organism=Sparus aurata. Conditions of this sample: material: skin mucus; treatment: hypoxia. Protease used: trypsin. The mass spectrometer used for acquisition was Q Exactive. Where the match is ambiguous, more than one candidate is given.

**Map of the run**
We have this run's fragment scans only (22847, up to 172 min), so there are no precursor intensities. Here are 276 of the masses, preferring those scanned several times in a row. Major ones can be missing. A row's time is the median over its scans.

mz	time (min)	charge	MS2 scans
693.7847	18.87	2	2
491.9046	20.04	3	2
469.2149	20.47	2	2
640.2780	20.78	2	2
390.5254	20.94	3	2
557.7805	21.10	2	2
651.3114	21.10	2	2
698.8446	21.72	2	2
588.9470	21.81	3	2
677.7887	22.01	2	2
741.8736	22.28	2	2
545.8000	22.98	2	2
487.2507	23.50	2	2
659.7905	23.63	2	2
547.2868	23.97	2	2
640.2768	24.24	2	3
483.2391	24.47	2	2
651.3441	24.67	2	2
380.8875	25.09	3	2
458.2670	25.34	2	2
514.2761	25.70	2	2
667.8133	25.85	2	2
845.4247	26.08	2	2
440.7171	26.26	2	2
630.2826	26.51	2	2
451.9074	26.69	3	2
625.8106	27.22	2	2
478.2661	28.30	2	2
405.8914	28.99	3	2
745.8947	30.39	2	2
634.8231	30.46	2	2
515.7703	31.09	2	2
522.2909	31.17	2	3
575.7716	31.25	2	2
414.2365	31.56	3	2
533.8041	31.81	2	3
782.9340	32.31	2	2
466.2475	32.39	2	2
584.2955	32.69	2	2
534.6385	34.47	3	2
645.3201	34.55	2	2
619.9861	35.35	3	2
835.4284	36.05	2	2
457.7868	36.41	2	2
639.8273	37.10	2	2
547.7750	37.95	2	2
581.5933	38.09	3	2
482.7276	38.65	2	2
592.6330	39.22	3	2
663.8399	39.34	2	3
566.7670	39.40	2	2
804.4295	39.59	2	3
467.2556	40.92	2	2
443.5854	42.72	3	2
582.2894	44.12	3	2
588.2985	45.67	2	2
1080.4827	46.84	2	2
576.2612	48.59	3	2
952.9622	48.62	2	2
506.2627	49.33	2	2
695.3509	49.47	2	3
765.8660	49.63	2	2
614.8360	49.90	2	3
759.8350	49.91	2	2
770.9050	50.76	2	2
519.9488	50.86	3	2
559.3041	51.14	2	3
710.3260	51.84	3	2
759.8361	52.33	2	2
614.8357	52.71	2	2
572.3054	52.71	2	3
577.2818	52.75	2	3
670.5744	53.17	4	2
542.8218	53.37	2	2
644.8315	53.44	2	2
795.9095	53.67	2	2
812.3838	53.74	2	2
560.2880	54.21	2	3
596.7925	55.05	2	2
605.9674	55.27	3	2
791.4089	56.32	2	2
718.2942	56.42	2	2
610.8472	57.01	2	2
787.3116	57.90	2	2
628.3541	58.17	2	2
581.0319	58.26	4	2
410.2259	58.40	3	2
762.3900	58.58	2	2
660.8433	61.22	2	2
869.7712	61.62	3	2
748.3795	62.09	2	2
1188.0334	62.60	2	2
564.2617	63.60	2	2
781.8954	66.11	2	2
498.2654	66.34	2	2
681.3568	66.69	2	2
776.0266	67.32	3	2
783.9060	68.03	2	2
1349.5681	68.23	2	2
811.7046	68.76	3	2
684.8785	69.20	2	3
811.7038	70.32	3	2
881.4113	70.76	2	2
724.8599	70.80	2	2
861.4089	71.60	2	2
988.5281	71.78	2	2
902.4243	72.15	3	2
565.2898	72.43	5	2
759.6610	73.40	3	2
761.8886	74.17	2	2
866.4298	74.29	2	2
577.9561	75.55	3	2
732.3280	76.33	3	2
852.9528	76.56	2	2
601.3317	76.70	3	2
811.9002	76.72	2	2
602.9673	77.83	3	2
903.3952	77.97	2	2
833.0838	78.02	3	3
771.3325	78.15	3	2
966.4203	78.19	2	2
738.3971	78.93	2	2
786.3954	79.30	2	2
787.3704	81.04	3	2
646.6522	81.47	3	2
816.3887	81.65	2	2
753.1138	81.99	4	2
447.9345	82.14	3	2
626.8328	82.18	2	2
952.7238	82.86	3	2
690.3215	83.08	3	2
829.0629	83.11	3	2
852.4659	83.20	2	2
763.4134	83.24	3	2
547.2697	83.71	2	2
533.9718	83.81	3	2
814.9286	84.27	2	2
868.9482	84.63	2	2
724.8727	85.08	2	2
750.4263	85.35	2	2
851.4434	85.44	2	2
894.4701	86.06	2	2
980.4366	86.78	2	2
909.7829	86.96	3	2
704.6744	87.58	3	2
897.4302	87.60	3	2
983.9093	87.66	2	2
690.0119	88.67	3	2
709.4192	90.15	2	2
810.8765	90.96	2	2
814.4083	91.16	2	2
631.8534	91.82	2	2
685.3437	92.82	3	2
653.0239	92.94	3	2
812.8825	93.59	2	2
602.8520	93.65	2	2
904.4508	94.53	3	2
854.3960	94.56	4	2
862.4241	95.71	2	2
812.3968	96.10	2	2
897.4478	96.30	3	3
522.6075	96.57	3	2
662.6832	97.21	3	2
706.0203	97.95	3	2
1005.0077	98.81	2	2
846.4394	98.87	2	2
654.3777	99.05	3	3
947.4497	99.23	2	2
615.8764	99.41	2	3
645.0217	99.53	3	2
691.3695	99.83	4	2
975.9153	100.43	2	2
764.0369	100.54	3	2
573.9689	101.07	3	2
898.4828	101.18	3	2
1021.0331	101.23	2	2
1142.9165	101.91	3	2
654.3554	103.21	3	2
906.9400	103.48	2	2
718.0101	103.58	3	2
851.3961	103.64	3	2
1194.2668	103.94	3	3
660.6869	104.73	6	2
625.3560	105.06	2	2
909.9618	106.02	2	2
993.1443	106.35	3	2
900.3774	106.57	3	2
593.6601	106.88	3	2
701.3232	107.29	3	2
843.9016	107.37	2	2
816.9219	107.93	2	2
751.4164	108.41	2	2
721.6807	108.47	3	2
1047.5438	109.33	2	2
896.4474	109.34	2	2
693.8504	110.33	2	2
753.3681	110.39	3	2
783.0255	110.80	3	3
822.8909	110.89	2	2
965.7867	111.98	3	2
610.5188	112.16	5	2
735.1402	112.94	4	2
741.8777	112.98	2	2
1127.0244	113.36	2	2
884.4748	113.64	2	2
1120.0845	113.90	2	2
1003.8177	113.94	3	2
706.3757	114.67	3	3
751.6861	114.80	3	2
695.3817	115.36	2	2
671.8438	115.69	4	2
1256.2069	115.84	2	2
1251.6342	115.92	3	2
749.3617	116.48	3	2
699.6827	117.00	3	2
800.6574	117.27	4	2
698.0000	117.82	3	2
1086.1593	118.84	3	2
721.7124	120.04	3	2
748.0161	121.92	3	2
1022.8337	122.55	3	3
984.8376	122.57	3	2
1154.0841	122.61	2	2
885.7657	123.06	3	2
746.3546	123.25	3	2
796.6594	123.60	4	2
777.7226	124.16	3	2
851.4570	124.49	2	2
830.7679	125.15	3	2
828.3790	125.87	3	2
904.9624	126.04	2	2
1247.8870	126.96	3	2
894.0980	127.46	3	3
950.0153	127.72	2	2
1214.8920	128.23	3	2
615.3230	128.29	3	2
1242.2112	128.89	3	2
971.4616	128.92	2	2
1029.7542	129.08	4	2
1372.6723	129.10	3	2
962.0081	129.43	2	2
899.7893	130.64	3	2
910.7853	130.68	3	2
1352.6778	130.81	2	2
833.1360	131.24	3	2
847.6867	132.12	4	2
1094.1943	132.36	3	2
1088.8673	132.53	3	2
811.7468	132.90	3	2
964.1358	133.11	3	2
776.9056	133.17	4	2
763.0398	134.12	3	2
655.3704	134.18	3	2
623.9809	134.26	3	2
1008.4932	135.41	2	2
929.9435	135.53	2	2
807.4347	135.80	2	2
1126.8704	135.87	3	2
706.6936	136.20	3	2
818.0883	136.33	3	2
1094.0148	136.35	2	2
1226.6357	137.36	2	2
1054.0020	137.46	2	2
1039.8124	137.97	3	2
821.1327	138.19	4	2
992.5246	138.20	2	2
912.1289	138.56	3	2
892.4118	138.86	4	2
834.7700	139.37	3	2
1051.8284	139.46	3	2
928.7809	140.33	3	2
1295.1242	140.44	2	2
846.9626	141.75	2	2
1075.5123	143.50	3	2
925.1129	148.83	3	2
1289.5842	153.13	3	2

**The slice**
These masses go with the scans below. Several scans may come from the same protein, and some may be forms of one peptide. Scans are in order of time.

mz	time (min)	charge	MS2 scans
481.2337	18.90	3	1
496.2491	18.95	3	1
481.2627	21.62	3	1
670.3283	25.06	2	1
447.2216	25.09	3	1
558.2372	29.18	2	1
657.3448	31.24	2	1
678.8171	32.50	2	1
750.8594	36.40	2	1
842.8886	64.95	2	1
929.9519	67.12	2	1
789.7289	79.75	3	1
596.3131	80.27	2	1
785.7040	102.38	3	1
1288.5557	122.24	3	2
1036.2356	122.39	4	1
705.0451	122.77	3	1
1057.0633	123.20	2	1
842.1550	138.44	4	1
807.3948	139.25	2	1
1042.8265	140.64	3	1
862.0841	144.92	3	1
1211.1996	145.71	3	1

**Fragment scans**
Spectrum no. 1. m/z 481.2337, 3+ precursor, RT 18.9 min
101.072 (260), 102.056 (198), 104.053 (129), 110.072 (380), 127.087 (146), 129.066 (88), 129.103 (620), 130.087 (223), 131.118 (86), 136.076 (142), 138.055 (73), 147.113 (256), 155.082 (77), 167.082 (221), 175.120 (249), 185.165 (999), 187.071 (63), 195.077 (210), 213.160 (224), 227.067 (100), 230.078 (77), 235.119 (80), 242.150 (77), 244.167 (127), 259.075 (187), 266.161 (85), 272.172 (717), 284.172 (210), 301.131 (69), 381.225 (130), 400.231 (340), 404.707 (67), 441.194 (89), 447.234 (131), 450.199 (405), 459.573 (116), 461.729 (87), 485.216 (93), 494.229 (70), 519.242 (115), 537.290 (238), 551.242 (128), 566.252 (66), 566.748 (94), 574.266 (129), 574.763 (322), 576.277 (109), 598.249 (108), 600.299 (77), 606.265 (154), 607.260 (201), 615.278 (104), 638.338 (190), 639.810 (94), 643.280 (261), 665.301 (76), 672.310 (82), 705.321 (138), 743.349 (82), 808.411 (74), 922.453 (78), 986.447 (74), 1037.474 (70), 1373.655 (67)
Proposed sequence: VLQDNSM(ox)THQPR, high, 99%
From: Oxysterol-binding protein (OSBPL3, A0A671XYX7)
Identified fragments: 185.165 [a2] | 272.172 [y2] | 110.072 [Imm-H] | 400.231 [y3] | 101.072 [Imm-Q] | 175.120 [y1] | 537.290 [y4] | 213.160 [b2] | 638.338 [y5] | 606.265 [y10-H2O++] | 104.053 [Imm-M] | 551.242 [y9++] | 519.242 [y9-CH4SO++] | 615.278 [y10++] | 485.216 [y8-NH3++] | 922.453 [y8-CH4SO] | 986.447 [y8] | 808.411 [y7-CH4SO] | 1037.474 [y9-CH4SO]

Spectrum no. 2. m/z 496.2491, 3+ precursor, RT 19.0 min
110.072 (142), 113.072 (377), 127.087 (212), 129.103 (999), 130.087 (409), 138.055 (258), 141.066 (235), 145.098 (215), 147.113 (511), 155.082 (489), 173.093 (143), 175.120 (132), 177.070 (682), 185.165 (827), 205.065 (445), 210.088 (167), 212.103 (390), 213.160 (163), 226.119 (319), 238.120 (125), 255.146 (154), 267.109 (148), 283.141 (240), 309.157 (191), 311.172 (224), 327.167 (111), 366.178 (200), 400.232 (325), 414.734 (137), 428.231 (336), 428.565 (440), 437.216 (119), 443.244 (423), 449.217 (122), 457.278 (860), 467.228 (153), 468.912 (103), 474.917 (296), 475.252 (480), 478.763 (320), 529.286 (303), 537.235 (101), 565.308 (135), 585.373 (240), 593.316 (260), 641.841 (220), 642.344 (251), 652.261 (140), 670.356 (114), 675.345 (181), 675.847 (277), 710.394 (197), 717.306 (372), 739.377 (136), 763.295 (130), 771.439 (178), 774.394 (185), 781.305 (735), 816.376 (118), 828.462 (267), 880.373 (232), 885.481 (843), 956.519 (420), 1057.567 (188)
Proposed sequence: M(ox)GPGATAGGGEKPNVK, high, 99%
From: RAB1A, member RAS oncogene family b (LOC115596778, A0A671UK56)
Identified fragments: 129.103 [y1-H2O] | 457.278 [y4] | 885.481 [y9] | 177.070 [a2] | 147.113 [y1] | 475.252 [parent-CH4SO+++ 13C] | 205.065 [b2] | 428.565 [y14+++ 13C] | 443.244 [y9++] | 956.519 [y10] | 130.087 [y1-NH3] | 212.103 [int GPG] | 428.231 [y14+++] | 478.763 [y10++] | 226.119 [int PGA] | 529.286 [y11++] | 474.917 [parent-CH4SO+++] | 828.462 [y8] | 593.316 [y13++] | 642.344 [y14++ 13C] | 283.141 [int GPGA] | 585.373 [y5] | 141.066 [b2-CH4SO] | 311.172 [int PNV] | 641.841 [y14++] | 366.178 [b5-CH4SO] | 1057.567 [y11] | 771.439 [y7] | 467.228 [b6-CH4SO] | 414.734 [y8++] | 238.120 [b3-CH4SO] | 670.356 [y15++] | 327.167 [int PGAT]

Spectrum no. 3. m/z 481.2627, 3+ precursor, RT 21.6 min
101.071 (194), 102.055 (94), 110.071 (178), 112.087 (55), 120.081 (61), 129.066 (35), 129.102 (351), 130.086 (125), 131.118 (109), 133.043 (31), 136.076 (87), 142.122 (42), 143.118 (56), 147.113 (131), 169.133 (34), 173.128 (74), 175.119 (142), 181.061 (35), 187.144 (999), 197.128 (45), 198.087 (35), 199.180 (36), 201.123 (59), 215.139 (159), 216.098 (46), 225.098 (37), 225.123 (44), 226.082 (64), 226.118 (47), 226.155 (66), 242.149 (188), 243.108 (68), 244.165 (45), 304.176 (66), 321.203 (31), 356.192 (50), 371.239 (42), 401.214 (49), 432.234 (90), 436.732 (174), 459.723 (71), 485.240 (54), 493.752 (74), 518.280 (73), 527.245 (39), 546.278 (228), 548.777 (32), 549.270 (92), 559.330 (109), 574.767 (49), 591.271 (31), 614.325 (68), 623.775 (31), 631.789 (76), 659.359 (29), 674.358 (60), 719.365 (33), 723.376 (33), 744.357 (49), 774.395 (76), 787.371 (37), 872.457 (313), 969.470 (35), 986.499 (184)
Proposed sequence: TIIQNPTDQQRK, high, 99%
From: Proliferation-associated 2G4, a (PA2G4, A0A671WCM6)
Identified fragments: 187.144 [a2] | 129.102 [y1-H2O] | 872.457 [y7] | 101.071 [Imm-Q] | 242.149 [int IQ] | 986.499 [y8] | 436.732 [y7++] | 215.139 [b2] | 147.113 [y1] | 130.086 [y1-NH3] | 559.330 [y4] | 549.270 [y9-NH3++] | 493.752 [y8++] | 243.108 [int QN] | 614.325 [y10++] | 674.358 [y5] | 112.087 [Imm-R-NH3] | 485.240 [y8-NH3++] | 356.192 [int IQN] | 197.128 [b2-H2O] | 969.470 [y8-NH3] | 548.777 [y9-H2O++]

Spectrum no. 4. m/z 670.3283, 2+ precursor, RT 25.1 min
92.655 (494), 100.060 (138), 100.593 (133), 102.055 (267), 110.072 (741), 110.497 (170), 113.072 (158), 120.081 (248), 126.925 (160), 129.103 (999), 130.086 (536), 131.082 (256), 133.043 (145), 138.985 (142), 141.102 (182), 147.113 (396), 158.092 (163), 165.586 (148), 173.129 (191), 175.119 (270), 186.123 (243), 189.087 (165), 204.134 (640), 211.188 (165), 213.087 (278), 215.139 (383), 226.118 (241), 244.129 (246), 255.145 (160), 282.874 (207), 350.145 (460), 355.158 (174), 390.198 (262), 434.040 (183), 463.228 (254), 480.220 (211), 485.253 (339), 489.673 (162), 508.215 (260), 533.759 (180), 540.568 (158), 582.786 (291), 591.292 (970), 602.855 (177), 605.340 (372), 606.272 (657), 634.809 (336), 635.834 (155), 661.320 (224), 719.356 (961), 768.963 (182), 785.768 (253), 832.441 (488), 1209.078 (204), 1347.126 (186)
Proposed sequence: ASPDHIISEGEGK, high, 99%
From: Sulfurtransferase (TST, A0A671WJ80)
Identified fragments: 129.103 [y1-H2O] | 591.292 [y11++] | 719.356 [y7] | 110.072 [Imm-H] | 606.272 [y6] | 204.134 [y2] | 130.086 [y1-NH3] | 832.441 [y8] | 350.145 [int PDH] | 147.113 [y1] | 485.253 [y9++] | 634.809 [y12++] | 213.087 [int PD] | 102.055 [Imm-E] | 390.198 [y4] | 508.215 [b5] | 131.082 [a2] | 463.228 [int PDHI] | 186.123 [y2-H2O] | 661.320 [parent-H2O++] | 480.220 [a5] | 533.759 [y10-H2O++]

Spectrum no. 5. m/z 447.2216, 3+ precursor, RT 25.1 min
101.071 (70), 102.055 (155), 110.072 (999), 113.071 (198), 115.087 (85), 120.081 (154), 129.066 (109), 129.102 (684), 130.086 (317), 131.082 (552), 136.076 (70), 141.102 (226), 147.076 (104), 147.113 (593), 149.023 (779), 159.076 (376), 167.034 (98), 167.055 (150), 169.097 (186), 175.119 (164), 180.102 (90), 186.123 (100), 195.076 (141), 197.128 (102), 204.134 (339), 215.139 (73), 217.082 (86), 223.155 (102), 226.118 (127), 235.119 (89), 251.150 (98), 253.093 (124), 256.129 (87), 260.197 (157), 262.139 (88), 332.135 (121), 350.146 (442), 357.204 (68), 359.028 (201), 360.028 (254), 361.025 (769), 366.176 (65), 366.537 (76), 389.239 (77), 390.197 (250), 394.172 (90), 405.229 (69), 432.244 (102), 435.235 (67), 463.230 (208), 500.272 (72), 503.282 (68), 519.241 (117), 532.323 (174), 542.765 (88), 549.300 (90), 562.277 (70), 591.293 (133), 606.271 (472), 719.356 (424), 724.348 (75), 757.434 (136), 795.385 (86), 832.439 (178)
Same neutral mass as scan 4, at another charge and at about the same time. The peaks in common include scan 4's y1, y2, y4, y6, y7, y8 and y11++.
Proposed sequence: ASPDHIISEGEGK, high, 99%
From: Sulfurtransferase (TST, A0A671WJ80)
Identified fragments: 110.072 [Imm-H] | 129.102 [y1-H2O] | 147.113 [y1] | 131.082 [a2] | 606.271 [y6] | 350.146 [int PDH] | 719.356 [y7] | 159.076 [b2] | 204.134 [y2] | 130.086 [y1-NH3] | 390.197 [y4] | 463.230 [int PDHI] | 832.439 [y8] | 102.055 [Imm-E] | 591.293 [y11++] | 519.241 [y5] | 186.123 [y2-H2O] | 542.765 [y10++] | 256.129 [b3] | 366.176 [int DHI]

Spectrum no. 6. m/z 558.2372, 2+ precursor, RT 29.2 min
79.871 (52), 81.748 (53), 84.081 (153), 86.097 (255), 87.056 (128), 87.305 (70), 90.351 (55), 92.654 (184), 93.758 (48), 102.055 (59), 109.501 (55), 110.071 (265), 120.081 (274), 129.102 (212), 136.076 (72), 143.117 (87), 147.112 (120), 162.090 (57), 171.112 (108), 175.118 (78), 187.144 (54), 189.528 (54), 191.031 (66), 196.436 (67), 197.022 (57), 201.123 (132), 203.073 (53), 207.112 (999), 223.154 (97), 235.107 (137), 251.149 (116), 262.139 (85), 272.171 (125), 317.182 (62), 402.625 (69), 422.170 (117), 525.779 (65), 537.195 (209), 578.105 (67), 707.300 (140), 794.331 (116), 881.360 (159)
Proposed sequence: SFSSGIDC(cam)DK, high, 99%
From: Eosinophil peroxidase-like (LOC115581872, A0A671V1D3)
Identified fragments: 207.112 [a2] | 120.081 [Imm-F] | 86.097 [Imm-L/I] | 129.102 [y1-H2O] | 537.195 [y4] | 881.360 [y8] | 84.081 [Imm-K-NH3] | 707.300 [y6] | 235.107 [b2] | 147.112 [y1] | 422.170 [y3] | 794.331 [y7] | 171.112 [int GI] | 143.117 [int GI-CO] | 262.139 [y2]

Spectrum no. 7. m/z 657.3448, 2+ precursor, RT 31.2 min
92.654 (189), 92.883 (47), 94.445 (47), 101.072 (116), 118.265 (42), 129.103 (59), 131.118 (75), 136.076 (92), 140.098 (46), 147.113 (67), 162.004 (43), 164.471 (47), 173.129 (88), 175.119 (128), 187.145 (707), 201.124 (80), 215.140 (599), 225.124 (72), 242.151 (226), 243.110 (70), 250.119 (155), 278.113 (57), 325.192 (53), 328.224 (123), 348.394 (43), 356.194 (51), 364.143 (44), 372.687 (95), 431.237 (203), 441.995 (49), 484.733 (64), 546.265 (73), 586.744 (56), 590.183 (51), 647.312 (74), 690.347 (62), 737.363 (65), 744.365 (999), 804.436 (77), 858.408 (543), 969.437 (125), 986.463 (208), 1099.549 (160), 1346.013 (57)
Against scan 3, this peptide measures about 128.09 Da lighter. Shared peaks include scan 3's b2. Moved by the same mass, divided by the ion's charge: that scan's y4 to 431.237 (y3 here), y5 to 546.265 (y4 here), y7 to 744.365 (y6 here), y7++ to 372.687 (y6++ here), y8 to 858.408 (y7 here).
Proposed sequence: TIIQNPTDQQR, high, 99%
From: Proliferation-associated 2G4, a (PA2G4, A0A671WCM6)
Identified fragments: 744.365 [y6] | 187.145 [a2] | 215.140 [b2] | 858.408 [y7] | 242.151 [int IQ] | 986.463 [y8] | 431.237 [y3] | 1099.549 [y9] | 175.119 [y1] | 969.437 [y8-NH3] | 328.224 [b3] | 101.072 [Imm-Q] | 372.687 [y6++] | 647.312 [y5] | 546.265 [y4] | 243.110 [int QN] | 484.733 [y8-H2O++] | 356.194 [int IQN]

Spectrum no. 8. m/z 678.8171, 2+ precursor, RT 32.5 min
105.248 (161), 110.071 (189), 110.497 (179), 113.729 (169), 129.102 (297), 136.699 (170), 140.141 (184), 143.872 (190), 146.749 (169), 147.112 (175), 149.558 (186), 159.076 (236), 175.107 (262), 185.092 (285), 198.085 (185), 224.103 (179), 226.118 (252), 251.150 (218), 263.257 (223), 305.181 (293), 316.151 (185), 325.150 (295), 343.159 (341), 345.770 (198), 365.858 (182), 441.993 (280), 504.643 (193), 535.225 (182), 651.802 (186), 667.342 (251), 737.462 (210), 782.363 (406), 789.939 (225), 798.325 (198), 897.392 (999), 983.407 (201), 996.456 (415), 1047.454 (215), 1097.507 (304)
Proposed sequence: GTTTVDDFSQGTK, high, 99%
From: Dihydropyrimidinase like 3 (dpysl3, A0A671Y1D7)
Identified fragments: 897.392 [y8] | 996.456 [y9] | 782.363 [y7] | 343.159 [b4-H2O] | 1097.507 [y10] | 129.102 [y1-H2O] | 305.181 [y3] | 667.342 [y6] | 159.076 [b2] | 316.151 [int TVD] | 147.112 [y1]

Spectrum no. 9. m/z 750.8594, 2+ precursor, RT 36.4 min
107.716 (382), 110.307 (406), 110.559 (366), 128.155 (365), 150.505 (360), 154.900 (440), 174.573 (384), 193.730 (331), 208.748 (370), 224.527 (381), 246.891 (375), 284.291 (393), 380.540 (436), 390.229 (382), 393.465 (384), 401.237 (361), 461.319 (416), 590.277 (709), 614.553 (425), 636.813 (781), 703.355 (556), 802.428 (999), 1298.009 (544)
Proposed sequence: NNPNC(cam)VVIGDAAEK, fairly high, 90%
From: Phospholysine phosphohistidine inorganic pyrophosphate phosphatase (LHPP, A0A671YB11)
Identified fragments: 802.428 [y8] | 636.813 [y12++] | 590.277 [y6] | 703.355 [y7]

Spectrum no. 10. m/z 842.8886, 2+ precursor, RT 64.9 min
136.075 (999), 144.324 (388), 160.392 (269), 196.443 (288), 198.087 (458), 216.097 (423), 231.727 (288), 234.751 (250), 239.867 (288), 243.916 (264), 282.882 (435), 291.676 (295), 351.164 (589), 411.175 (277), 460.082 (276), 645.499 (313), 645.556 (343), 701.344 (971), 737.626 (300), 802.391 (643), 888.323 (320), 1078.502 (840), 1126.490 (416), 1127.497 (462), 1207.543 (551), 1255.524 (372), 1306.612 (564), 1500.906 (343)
Proposed sequence: GSAYVEFETPEEAQK, fairly high, 90%
From: RNA binding protein S1, serine-rich domain (RNPS1, A0A671X0K3)
Identified fragments: 136.075 [Imm-Y] | 701.344 [y6] | 1078.502 [y9] | 802.391 [y7] | 1306.612 [y11] | 1207.543 [y10] | 198.087 [b3-H2O] | 216.097 [b3]

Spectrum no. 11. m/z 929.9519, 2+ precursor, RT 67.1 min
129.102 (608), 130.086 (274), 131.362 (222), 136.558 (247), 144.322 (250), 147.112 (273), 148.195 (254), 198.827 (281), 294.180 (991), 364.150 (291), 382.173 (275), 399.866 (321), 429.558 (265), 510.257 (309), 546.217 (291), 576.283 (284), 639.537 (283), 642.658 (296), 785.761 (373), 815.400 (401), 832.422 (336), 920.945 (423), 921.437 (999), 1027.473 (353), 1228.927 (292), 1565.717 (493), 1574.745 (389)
Proposed sequence: QGVDYIRPYQESEFK, fairly high, 90%
From: Proteasome subunit beta (LOC115579010, A0A671XE49)
Identified fragments: 921.437 [parent-NH3++] | 294.180 [y2] | 129.102 [y1-H2O] | 1565.717 [b13] | 920.945 [parent-H2O++] | 815.400 [b7-NH3] | 1574.745 [y12] | 1027.473 [y8] | 832.422 [b7] | 510.257 [y4] | 364.150 [int SEF] | 546.217 [b5-NH3] | 382.173 [b4-H2O] | 130.086 [y1-NH3] | 147.112 [y1]

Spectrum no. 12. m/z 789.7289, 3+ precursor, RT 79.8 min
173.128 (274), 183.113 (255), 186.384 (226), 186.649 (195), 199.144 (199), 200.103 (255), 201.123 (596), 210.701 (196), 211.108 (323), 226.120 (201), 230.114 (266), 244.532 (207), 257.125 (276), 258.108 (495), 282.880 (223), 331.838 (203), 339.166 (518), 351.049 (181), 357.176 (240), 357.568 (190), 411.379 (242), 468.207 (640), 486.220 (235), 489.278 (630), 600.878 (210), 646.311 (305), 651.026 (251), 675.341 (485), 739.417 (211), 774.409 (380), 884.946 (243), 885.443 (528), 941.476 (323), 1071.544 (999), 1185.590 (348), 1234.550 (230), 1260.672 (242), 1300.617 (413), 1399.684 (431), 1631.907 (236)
Proposed sequence: EVQELGAQIVDNPAEVADKADR, fairly high, 90%
From: 3-hydroxyisobutyrate dehydrogenase (HIBADH, A0A671UV77)
Identified fragments: 1071.544 [y10] | 468.207 [b4-H2O] | 489.278 [y4] | 201.123 [a2] | 885.443 [y8-H2O] | 339.166 [b3-H2O] | 258.108 [int QE] | 675.341 [y6] | 1399.684 [y13] | 1300.617 [y12] | 774.409 [y7] | 1185.590 [y11] | 211.108 [b2-H2O] | 257.125 [int GAQ] | 230.114 [int QE-CO] | 200.103 [int AQ] | 884.946 [y17++] | 357.176 [b3] | 486.220 [b4]

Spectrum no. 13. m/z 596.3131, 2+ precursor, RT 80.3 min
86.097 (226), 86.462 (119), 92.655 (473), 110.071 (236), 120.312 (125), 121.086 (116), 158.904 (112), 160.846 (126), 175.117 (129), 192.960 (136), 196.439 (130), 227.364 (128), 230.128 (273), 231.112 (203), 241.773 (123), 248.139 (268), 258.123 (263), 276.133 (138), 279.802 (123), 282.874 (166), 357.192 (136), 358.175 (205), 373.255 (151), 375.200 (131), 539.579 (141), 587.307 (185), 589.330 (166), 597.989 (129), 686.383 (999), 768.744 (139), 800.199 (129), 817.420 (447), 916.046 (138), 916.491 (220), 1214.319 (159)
Proposed sequence: QFVMPTDVVR, high, 99%
From: Lymphocyte cytosolic protein 1 (L-plastin) (LCP1, A0A671TQQ4)
Identified fragments: 686.383 [y6] | 817.420 [y7] | 248.139 [a2] | 258.123 [b2-H2O] | 916.491 [y8] | 358.175 [b3-NH3] | 587.307 [parent-H2O++] | 589.330 [y5] | 373.255 [y3] | 276.133 [b2] | 357.192 [b3-H2O] | 375.200 [b3] | 175.117 [y1]

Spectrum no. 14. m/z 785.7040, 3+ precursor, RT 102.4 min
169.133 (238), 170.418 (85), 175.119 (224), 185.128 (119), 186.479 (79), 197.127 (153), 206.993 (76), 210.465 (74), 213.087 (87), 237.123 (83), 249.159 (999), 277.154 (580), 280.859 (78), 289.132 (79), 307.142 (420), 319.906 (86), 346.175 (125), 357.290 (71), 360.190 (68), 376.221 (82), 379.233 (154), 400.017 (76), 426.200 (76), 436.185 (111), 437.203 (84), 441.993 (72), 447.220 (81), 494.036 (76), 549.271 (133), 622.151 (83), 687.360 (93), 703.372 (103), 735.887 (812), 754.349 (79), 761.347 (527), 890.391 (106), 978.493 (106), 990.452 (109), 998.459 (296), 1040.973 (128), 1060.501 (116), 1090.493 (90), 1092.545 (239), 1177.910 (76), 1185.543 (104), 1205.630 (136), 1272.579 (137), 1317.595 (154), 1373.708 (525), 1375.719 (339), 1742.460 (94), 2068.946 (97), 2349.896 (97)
Proposed sequence: LYVTYFGGHADAGLEPDLEC(cam)K, fairly high, 90%
From: Alanine--tRNA ligase (AARS, A0A671VHR4)
Identified fragments: 249.159 [a2] | 277.154 [b2] | 761.347 [y6] | 307.142 [y2] | 1317.595 [y12] | 549.271 [y4] | 1060.501 [y9] | 436.185 [y3] | 890.391 [y7] | 376.221 [b3] | 289.132 [y2-H2O]
Likely interfering peptide: VPPAINQFTQALDR, 2+, precursor 785.42. Ions: 175.119 [y1] | 197.127 [b2] | 703.372 [y6] | 978.493 [y8] | 1092.545 [y9] | 1205.630 [y10] | 1373.708 [y12]

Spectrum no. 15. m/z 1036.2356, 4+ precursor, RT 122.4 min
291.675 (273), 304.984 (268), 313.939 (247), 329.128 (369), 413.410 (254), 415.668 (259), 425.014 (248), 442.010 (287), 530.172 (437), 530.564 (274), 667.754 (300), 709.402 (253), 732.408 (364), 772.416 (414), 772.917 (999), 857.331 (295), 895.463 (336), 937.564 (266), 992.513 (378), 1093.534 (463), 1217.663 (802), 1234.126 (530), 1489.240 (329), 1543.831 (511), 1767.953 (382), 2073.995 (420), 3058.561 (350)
Proposed sequence: SSPVSMDYSNFGTAAC(cam)PAIIPDDSDPASAPKPYPQFVGGK, low, 60%
From: Aldehyde dehydrogenase 16 family, member A1 (aldh16a1, A0A671X9Q7), if the peptide is right
Identified fragments: 1217.663 [y11] | 1234.126 [y24++] | 1543.831 [y15] | 1093.534 [y21++] | 530.172 [int PDDSD] | 772.416 [y15++] | 992.513 [y9] | 329.128 [int AC(cam)P] | 732.408 [y7] | 895.463 [y8]

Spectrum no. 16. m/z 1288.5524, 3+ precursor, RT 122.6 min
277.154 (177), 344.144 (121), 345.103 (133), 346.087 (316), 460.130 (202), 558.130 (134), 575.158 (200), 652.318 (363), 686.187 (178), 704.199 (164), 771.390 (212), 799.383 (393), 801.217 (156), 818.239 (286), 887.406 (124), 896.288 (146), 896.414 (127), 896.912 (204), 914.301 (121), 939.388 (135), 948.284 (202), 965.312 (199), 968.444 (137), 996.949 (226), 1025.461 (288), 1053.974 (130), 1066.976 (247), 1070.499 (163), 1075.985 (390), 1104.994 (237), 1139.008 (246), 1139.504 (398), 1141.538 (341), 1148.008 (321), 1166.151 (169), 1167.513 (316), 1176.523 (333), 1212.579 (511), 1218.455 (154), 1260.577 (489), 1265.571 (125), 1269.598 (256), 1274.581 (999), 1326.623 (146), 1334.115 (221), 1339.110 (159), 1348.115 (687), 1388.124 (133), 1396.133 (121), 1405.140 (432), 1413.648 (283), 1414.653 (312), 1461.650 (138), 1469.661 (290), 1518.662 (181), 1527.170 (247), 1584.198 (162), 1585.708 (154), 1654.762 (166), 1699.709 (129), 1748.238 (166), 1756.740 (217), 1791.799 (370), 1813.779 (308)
Proposed sequence: GFGSFRFPSSAAGGSGPSHGSGGTGSGPVFNEDNDDDLYG, high, 99%
From: Transitional endoplasmic reticulum ATPase (VCP, A0A671VWG5)
Identified fragments: 1274.581 [b29++] | 1348.115 [b30++] | 1212.579 [b12] | 1405.140 [b31++] | 1139.504 [b26-NH3++] | 799.383 [b7] | 1075.985 [b24++] | 1791.799 [b19] | 652.318 [b6] | 1141.538 [b11] | 1176.523 [b27++] | 1148.008 [b26++] | 1167.513 [b27-H2O++] | 346.087 [int DDD] | 1414.653 [b15 13C] | 1469.661 [b32++] | 1025.461 [b23++] | 1413.648 [b15] | 1269.598 [b13] | 1527.170 [b33++] | 1066.976 [b24-H2O++] | 1139.008 [b26-H2O++] | 996.949 [b22++] | 1756.740 [b37++] | 771.390 [a7] | 896.912 [b19++ 13C] | 460.130 [int DNDD] | 1518.662 [b33-NH3++] | 277.154 [int LY] | 1748.238 [b37-NH3++] | 1654.762 [b18] | 1070.499 [b10] | 1584.198 [b34++] | 1339.110 [b30-H2O++] | 1326.623 [b14] | 968.444 [b21++] | 345.103 [int DND] | 896.414 [b19++] | 1265.571 [b29-H2O++] | 887.406 [b19-H2O++] | 344.144 [int DDL] | 1396.133 [b31-H2O++]

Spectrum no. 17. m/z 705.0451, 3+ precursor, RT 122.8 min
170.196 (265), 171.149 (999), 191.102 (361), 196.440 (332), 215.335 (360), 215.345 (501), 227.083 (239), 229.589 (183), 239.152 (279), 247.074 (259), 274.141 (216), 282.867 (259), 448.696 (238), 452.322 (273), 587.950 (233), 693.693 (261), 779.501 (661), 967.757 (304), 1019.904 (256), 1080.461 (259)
Proposed sequence: VVPLKLEVVQESVQQMDTA, low, 60%
From: Proteasome subunit beta (LOC115579010, A0A671XE49), if the peptide is right
Identified fragments: 171.149 [a2] | 779.501 [b7] | 191.102 [y2] | 452.322 [int PLKL]

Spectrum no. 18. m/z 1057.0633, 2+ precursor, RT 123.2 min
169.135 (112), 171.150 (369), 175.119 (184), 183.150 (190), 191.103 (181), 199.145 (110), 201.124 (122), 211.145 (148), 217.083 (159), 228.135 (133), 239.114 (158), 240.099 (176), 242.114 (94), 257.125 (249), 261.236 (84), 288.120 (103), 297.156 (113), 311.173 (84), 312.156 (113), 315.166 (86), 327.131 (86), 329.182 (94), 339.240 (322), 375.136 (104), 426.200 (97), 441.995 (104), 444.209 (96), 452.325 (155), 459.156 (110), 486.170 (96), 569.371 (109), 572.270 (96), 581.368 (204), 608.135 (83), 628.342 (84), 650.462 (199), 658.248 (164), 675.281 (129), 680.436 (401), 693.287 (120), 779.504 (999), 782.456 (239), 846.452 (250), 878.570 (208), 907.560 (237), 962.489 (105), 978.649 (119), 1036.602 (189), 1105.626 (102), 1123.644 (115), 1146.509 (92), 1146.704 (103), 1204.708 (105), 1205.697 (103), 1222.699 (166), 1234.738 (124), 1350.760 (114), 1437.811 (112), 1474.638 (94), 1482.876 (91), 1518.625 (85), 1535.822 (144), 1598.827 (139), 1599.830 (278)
Proposed sequence: VVPLKLEVVQESVQQMDTA, fairly high, 90%
From: Proteasome subunit beta (LOC115579010, A0A671XE49)
Identified fragments: 779.504 [b7] | 680.436 [int PLKLEV] | 171.150 [a2] | 339.240 [int PLK] | 878.570 [b8] | 581.368 [int PLKLE] | 650.462 [b6] | 191.103 [y2] | 452.325 [int PLKL] | 675.281 [y6-H2O] | 1234.738 [b11] | 693.287 [y6] | 297.156 [int SVQ-H2O] | 199.145 [b2] | 375.136 [int QMD] | 288.120 [y3-H2O] | 444.209 [int VQES] | 315.166 [int SVQ]

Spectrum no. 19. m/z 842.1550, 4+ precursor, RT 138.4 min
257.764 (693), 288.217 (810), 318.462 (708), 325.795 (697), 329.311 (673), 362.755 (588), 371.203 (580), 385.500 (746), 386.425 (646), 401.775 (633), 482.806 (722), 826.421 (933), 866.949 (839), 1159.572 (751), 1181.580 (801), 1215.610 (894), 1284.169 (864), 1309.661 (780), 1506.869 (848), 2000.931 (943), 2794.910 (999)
Proposed sequence: GYIANLGHGLYPDMDPENVGAFVEAVHQHSK, low, 60%
From: Uroporphyrinogen decarboxylase (UROD, A0A671WWX7), if the peptide is right
Identified fragments: 826.421 [b8] | 1309.661 [y12] | 1159.572 [b11] | 371.203 [y3]

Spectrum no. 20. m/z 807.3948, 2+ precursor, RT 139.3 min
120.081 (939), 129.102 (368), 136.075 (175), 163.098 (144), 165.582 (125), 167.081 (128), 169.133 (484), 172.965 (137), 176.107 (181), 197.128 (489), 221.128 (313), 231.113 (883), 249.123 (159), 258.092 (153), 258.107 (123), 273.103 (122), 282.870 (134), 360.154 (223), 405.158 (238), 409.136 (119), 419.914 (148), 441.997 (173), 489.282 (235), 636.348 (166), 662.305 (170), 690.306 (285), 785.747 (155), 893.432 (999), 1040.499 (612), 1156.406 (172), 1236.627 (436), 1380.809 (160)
Proposed sequence: FTEPVFPC(cam)FWVGK, high, 99%
From: B30.2/SPRY domain-containing protein (LOC115570588, A0A671Y6K9)
Identified fragments: 893.432 [y7] | 120.081 [Imm-F] | 231.113 [b2-H2O] | 1040.499 [y8] | 197.128 [int PV] | 169.133 [int PV-CO] | 1236.627 [y10] | 129.102 [y1-H2O] | 221.128 [a2] | 690.306 [int PC(cam)FWV] | 405.158 [int FPC(cam)] | 489.282 [y4] | 360.154 [b3-H2O] | 636.348 [y5] | 249.123 [b2] | 258.092 [int PC(cam)]

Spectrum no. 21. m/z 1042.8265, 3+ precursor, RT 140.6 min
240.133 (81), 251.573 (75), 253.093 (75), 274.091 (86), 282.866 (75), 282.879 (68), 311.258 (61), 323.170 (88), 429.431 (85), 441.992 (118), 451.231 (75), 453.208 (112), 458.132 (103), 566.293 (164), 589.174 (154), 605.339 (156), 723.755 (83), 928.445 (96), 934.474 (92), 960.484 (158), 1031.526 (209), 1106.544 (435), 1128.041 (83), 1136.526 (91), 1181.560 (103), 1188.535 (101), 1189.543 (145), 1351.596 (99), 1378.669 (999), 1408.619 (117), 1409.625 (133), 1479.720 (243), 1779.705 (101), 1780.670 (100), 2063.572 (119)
Proposed sequence: TVHDIFQSMEYGPAATPSYATAQAWLDR, fairly high, 90%
From: Aldehyde dehydrogenase 16 family, member A1 (aldh16a1, A0A671X9Q7)
Identified fragments: 1378.669 [y12] | 1479.720 [y13] | 1031.526 [y9] | 566.293 [b5] | 960.484 [y8] | 1189.543 [b10 13C] | 1409.625 [b12 13C] | 1408.619 [b12] | 453.208 [b4] | 1188.535 [b10] | 1351.596 [b11] | 928.445 [b8] | 240.133 [int PAA] | 253.093 [int HD]

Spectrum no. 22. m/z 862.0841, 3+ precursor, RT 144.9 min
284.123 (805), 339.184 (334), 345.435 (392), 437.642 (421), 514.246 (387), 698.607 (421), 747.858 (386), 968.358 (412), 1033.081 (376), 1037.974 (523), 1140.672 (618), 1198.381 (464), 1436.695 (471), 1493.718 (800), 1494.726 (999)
Proposed sequence: GPELLTM(ox)WFGESEANVREIFDK, low, 60%
From: Transitional endoplasmic reticulum ATPase (VCP, A0A671VWG5), if the peptide is right
Identified fragments: 1494.726 [y13 13C] | 284.123 [b3] | 1493.718 [y13] | 1037.974 [y17++] | 1436.695 [y12]

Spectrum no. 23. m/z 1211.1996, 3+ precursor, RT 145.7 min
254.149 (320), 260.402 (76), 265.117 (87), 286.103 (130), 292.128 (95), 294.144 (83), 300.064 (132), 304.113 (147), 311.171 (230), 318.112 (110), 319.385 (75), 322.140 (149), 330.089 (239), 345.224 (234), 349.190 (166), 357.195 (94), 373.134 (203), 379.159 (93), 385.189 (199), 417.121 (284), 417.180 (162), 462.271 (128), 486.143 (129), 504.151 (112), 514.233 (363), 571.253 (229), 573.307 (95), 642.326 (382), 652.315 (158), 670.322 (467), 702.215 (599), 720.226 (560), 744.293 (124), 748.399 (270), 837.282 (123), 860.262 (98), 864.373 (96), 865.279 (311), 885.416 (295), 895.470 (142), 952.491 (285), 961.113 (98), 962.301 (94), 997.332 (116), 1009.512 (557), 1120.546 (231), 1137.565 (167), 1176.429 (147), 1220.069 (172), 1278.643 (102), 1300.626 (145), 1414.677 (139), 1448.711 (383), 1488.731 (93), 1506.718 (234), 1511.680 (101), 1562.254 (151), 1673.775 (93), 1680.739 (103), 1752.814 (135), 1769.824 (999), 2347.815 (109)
Proposed sequence: C(pyrocam)WSSDTYNPVPGVMEGVPSGNNYQGGFGTQLMAK, low, 40%
From: 3-hydroxyisobutyrate dehydrogenase (HIBADH, A0A671UV77), if the peptide is right
Identified fragments: 1769.824 [y17] | 702.215 [b6-H2O] | 720.226 [b6] | 1009.512 [y10] | 514.233 [int PGVME] | 254.149 [int VPG] | 865.279 [b7-H2O] | 885.416 [y17++] | 952.491 [y9] | 417.121 [b3] | 748.399 [y7] | 330.089 [b2] | 1120.546 [y11-NH3] | 311.171 [int NPV] | 571.253 [int PGVMEG] | 385.189 [int PGVM] | 1220.069 [y24++] | 1137.565 [y11] | 349.190 [y3] | 417.180 [int GVME] | 1176.429 [b10-NH3] | 304.113 [int SDT] | 1300.626 [y12] | 895.470 [y8] | 1414.677 [y13] | 1752.814 [y17-NH3] | 286.103 [int SDT-H2O] | 486.143 [b4-H2O] | 462.271 [y4] | 997.332 [b8] | 504.151 [b4] | 318.112 [int MEG] | 1511.680 [y14-NH3] | 292.128 [int YQ] | 573.307 [y5-NH3] | 379.159 [int TYN] | 265.117 [int TY]

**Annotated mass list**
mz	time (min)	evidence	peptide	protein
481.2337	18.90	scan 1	VLQDNSM(ox)THQPR	OSBPL3
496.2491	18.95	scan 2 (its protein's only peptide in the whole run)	M(ox)GPGATAGGGEKPNVK	RAB1A, member RAS oncogene family b (A0A671UK56) (rests on one peptide)
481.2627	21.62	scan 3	TIIQNPTDQQRK	PA2G4
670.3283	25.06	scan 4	ASPDHIISEGEGK	TST
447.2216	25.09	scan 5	ASPDHIISEGEGK	TST
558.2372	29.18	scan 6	SFSSGIDC(cam)DK	Eosinophil peroxidase-like (A0A671V1D3)
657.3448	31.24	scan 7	TIIQNPTDQQR	PA2G4
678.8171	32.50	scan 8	GTTTVDDFSQGTK	dpysl3
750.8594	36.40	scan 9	NNPNC(cam)VVIGDAAEK	LHPP
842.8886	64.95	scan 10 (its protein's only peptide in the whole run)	GSAYVEFETPEEAQK	RNPS1 (rests on one peptide)
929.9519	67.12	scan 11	QGVDYIRPYQESEFK	Proteasome subunit beta (A0A671XE49)
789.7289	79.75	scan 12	EVQELGAQIVDNPAEVADKADR	HIBADH
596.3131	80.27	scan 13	QFVMPTDVVR	LCP1
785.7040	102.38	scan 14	LYVTYFGGHADAGLEPDLEC(cam)K	AARS
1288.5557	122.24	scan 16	GFGSFRFPSSAAGGSGPSHGSGGTGSGPVFNEDNDDDLYG	VCP
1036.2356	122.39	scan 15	SSPVSMDYSNFGTAAC(cam)PAIIPDDSDPASAPKPYPQFVGGK (uncertain)	aldh16a1, if the peptide is right
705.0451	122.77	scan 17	VVPLKLEVVQESVQQMDTA (uncertain)	Proteasome subunit beta (A0A671XE49), if the peptide is right
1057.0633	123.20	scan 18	VVPLKLEVVQESVQQMDTA	Proteasome subunit beta (A0A671XE49)
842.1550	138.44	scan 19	GYIANLGHGLYPDMDPENVGAFVEAVHQHSK (uncertain)	UROD, if the peptide is right
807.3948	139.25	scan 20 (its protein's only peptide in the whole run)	FTEPVFPC(cam)FWVGK	B30.2/SPRY domain-containing protein (A0A671Y6K9) (rests on one peptide)
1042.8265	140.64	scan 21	TVHDIFQSMEYGPAATPSYATAQAWLDR	aldh16a1
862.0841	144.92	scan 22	GPELLTM(ox)WFGESEANVREIFDK (uncertain)	VCP, if the peptide is right
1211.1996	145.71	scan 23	C(pyrocam)WSSDTYNPVPGVMEGVPSGNNYQGGFGTQLMAK (only a guess)	HIBADH, if the peptide is right

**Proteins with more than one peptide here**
- Scans 3 and 7: 2 peptides of Proliferation-associated 2G4, a (PA2G4, A0A671WCM6). These scans cover residues 198-209 of its 391 residues.
- Scans 11 and 18: 2 peptides of Proteasome subunit beta (LOC115579010, A0A671XE49). These scans cover residues 222-236 and 257-275 of its 275 residues. Scan 17 may belong here too.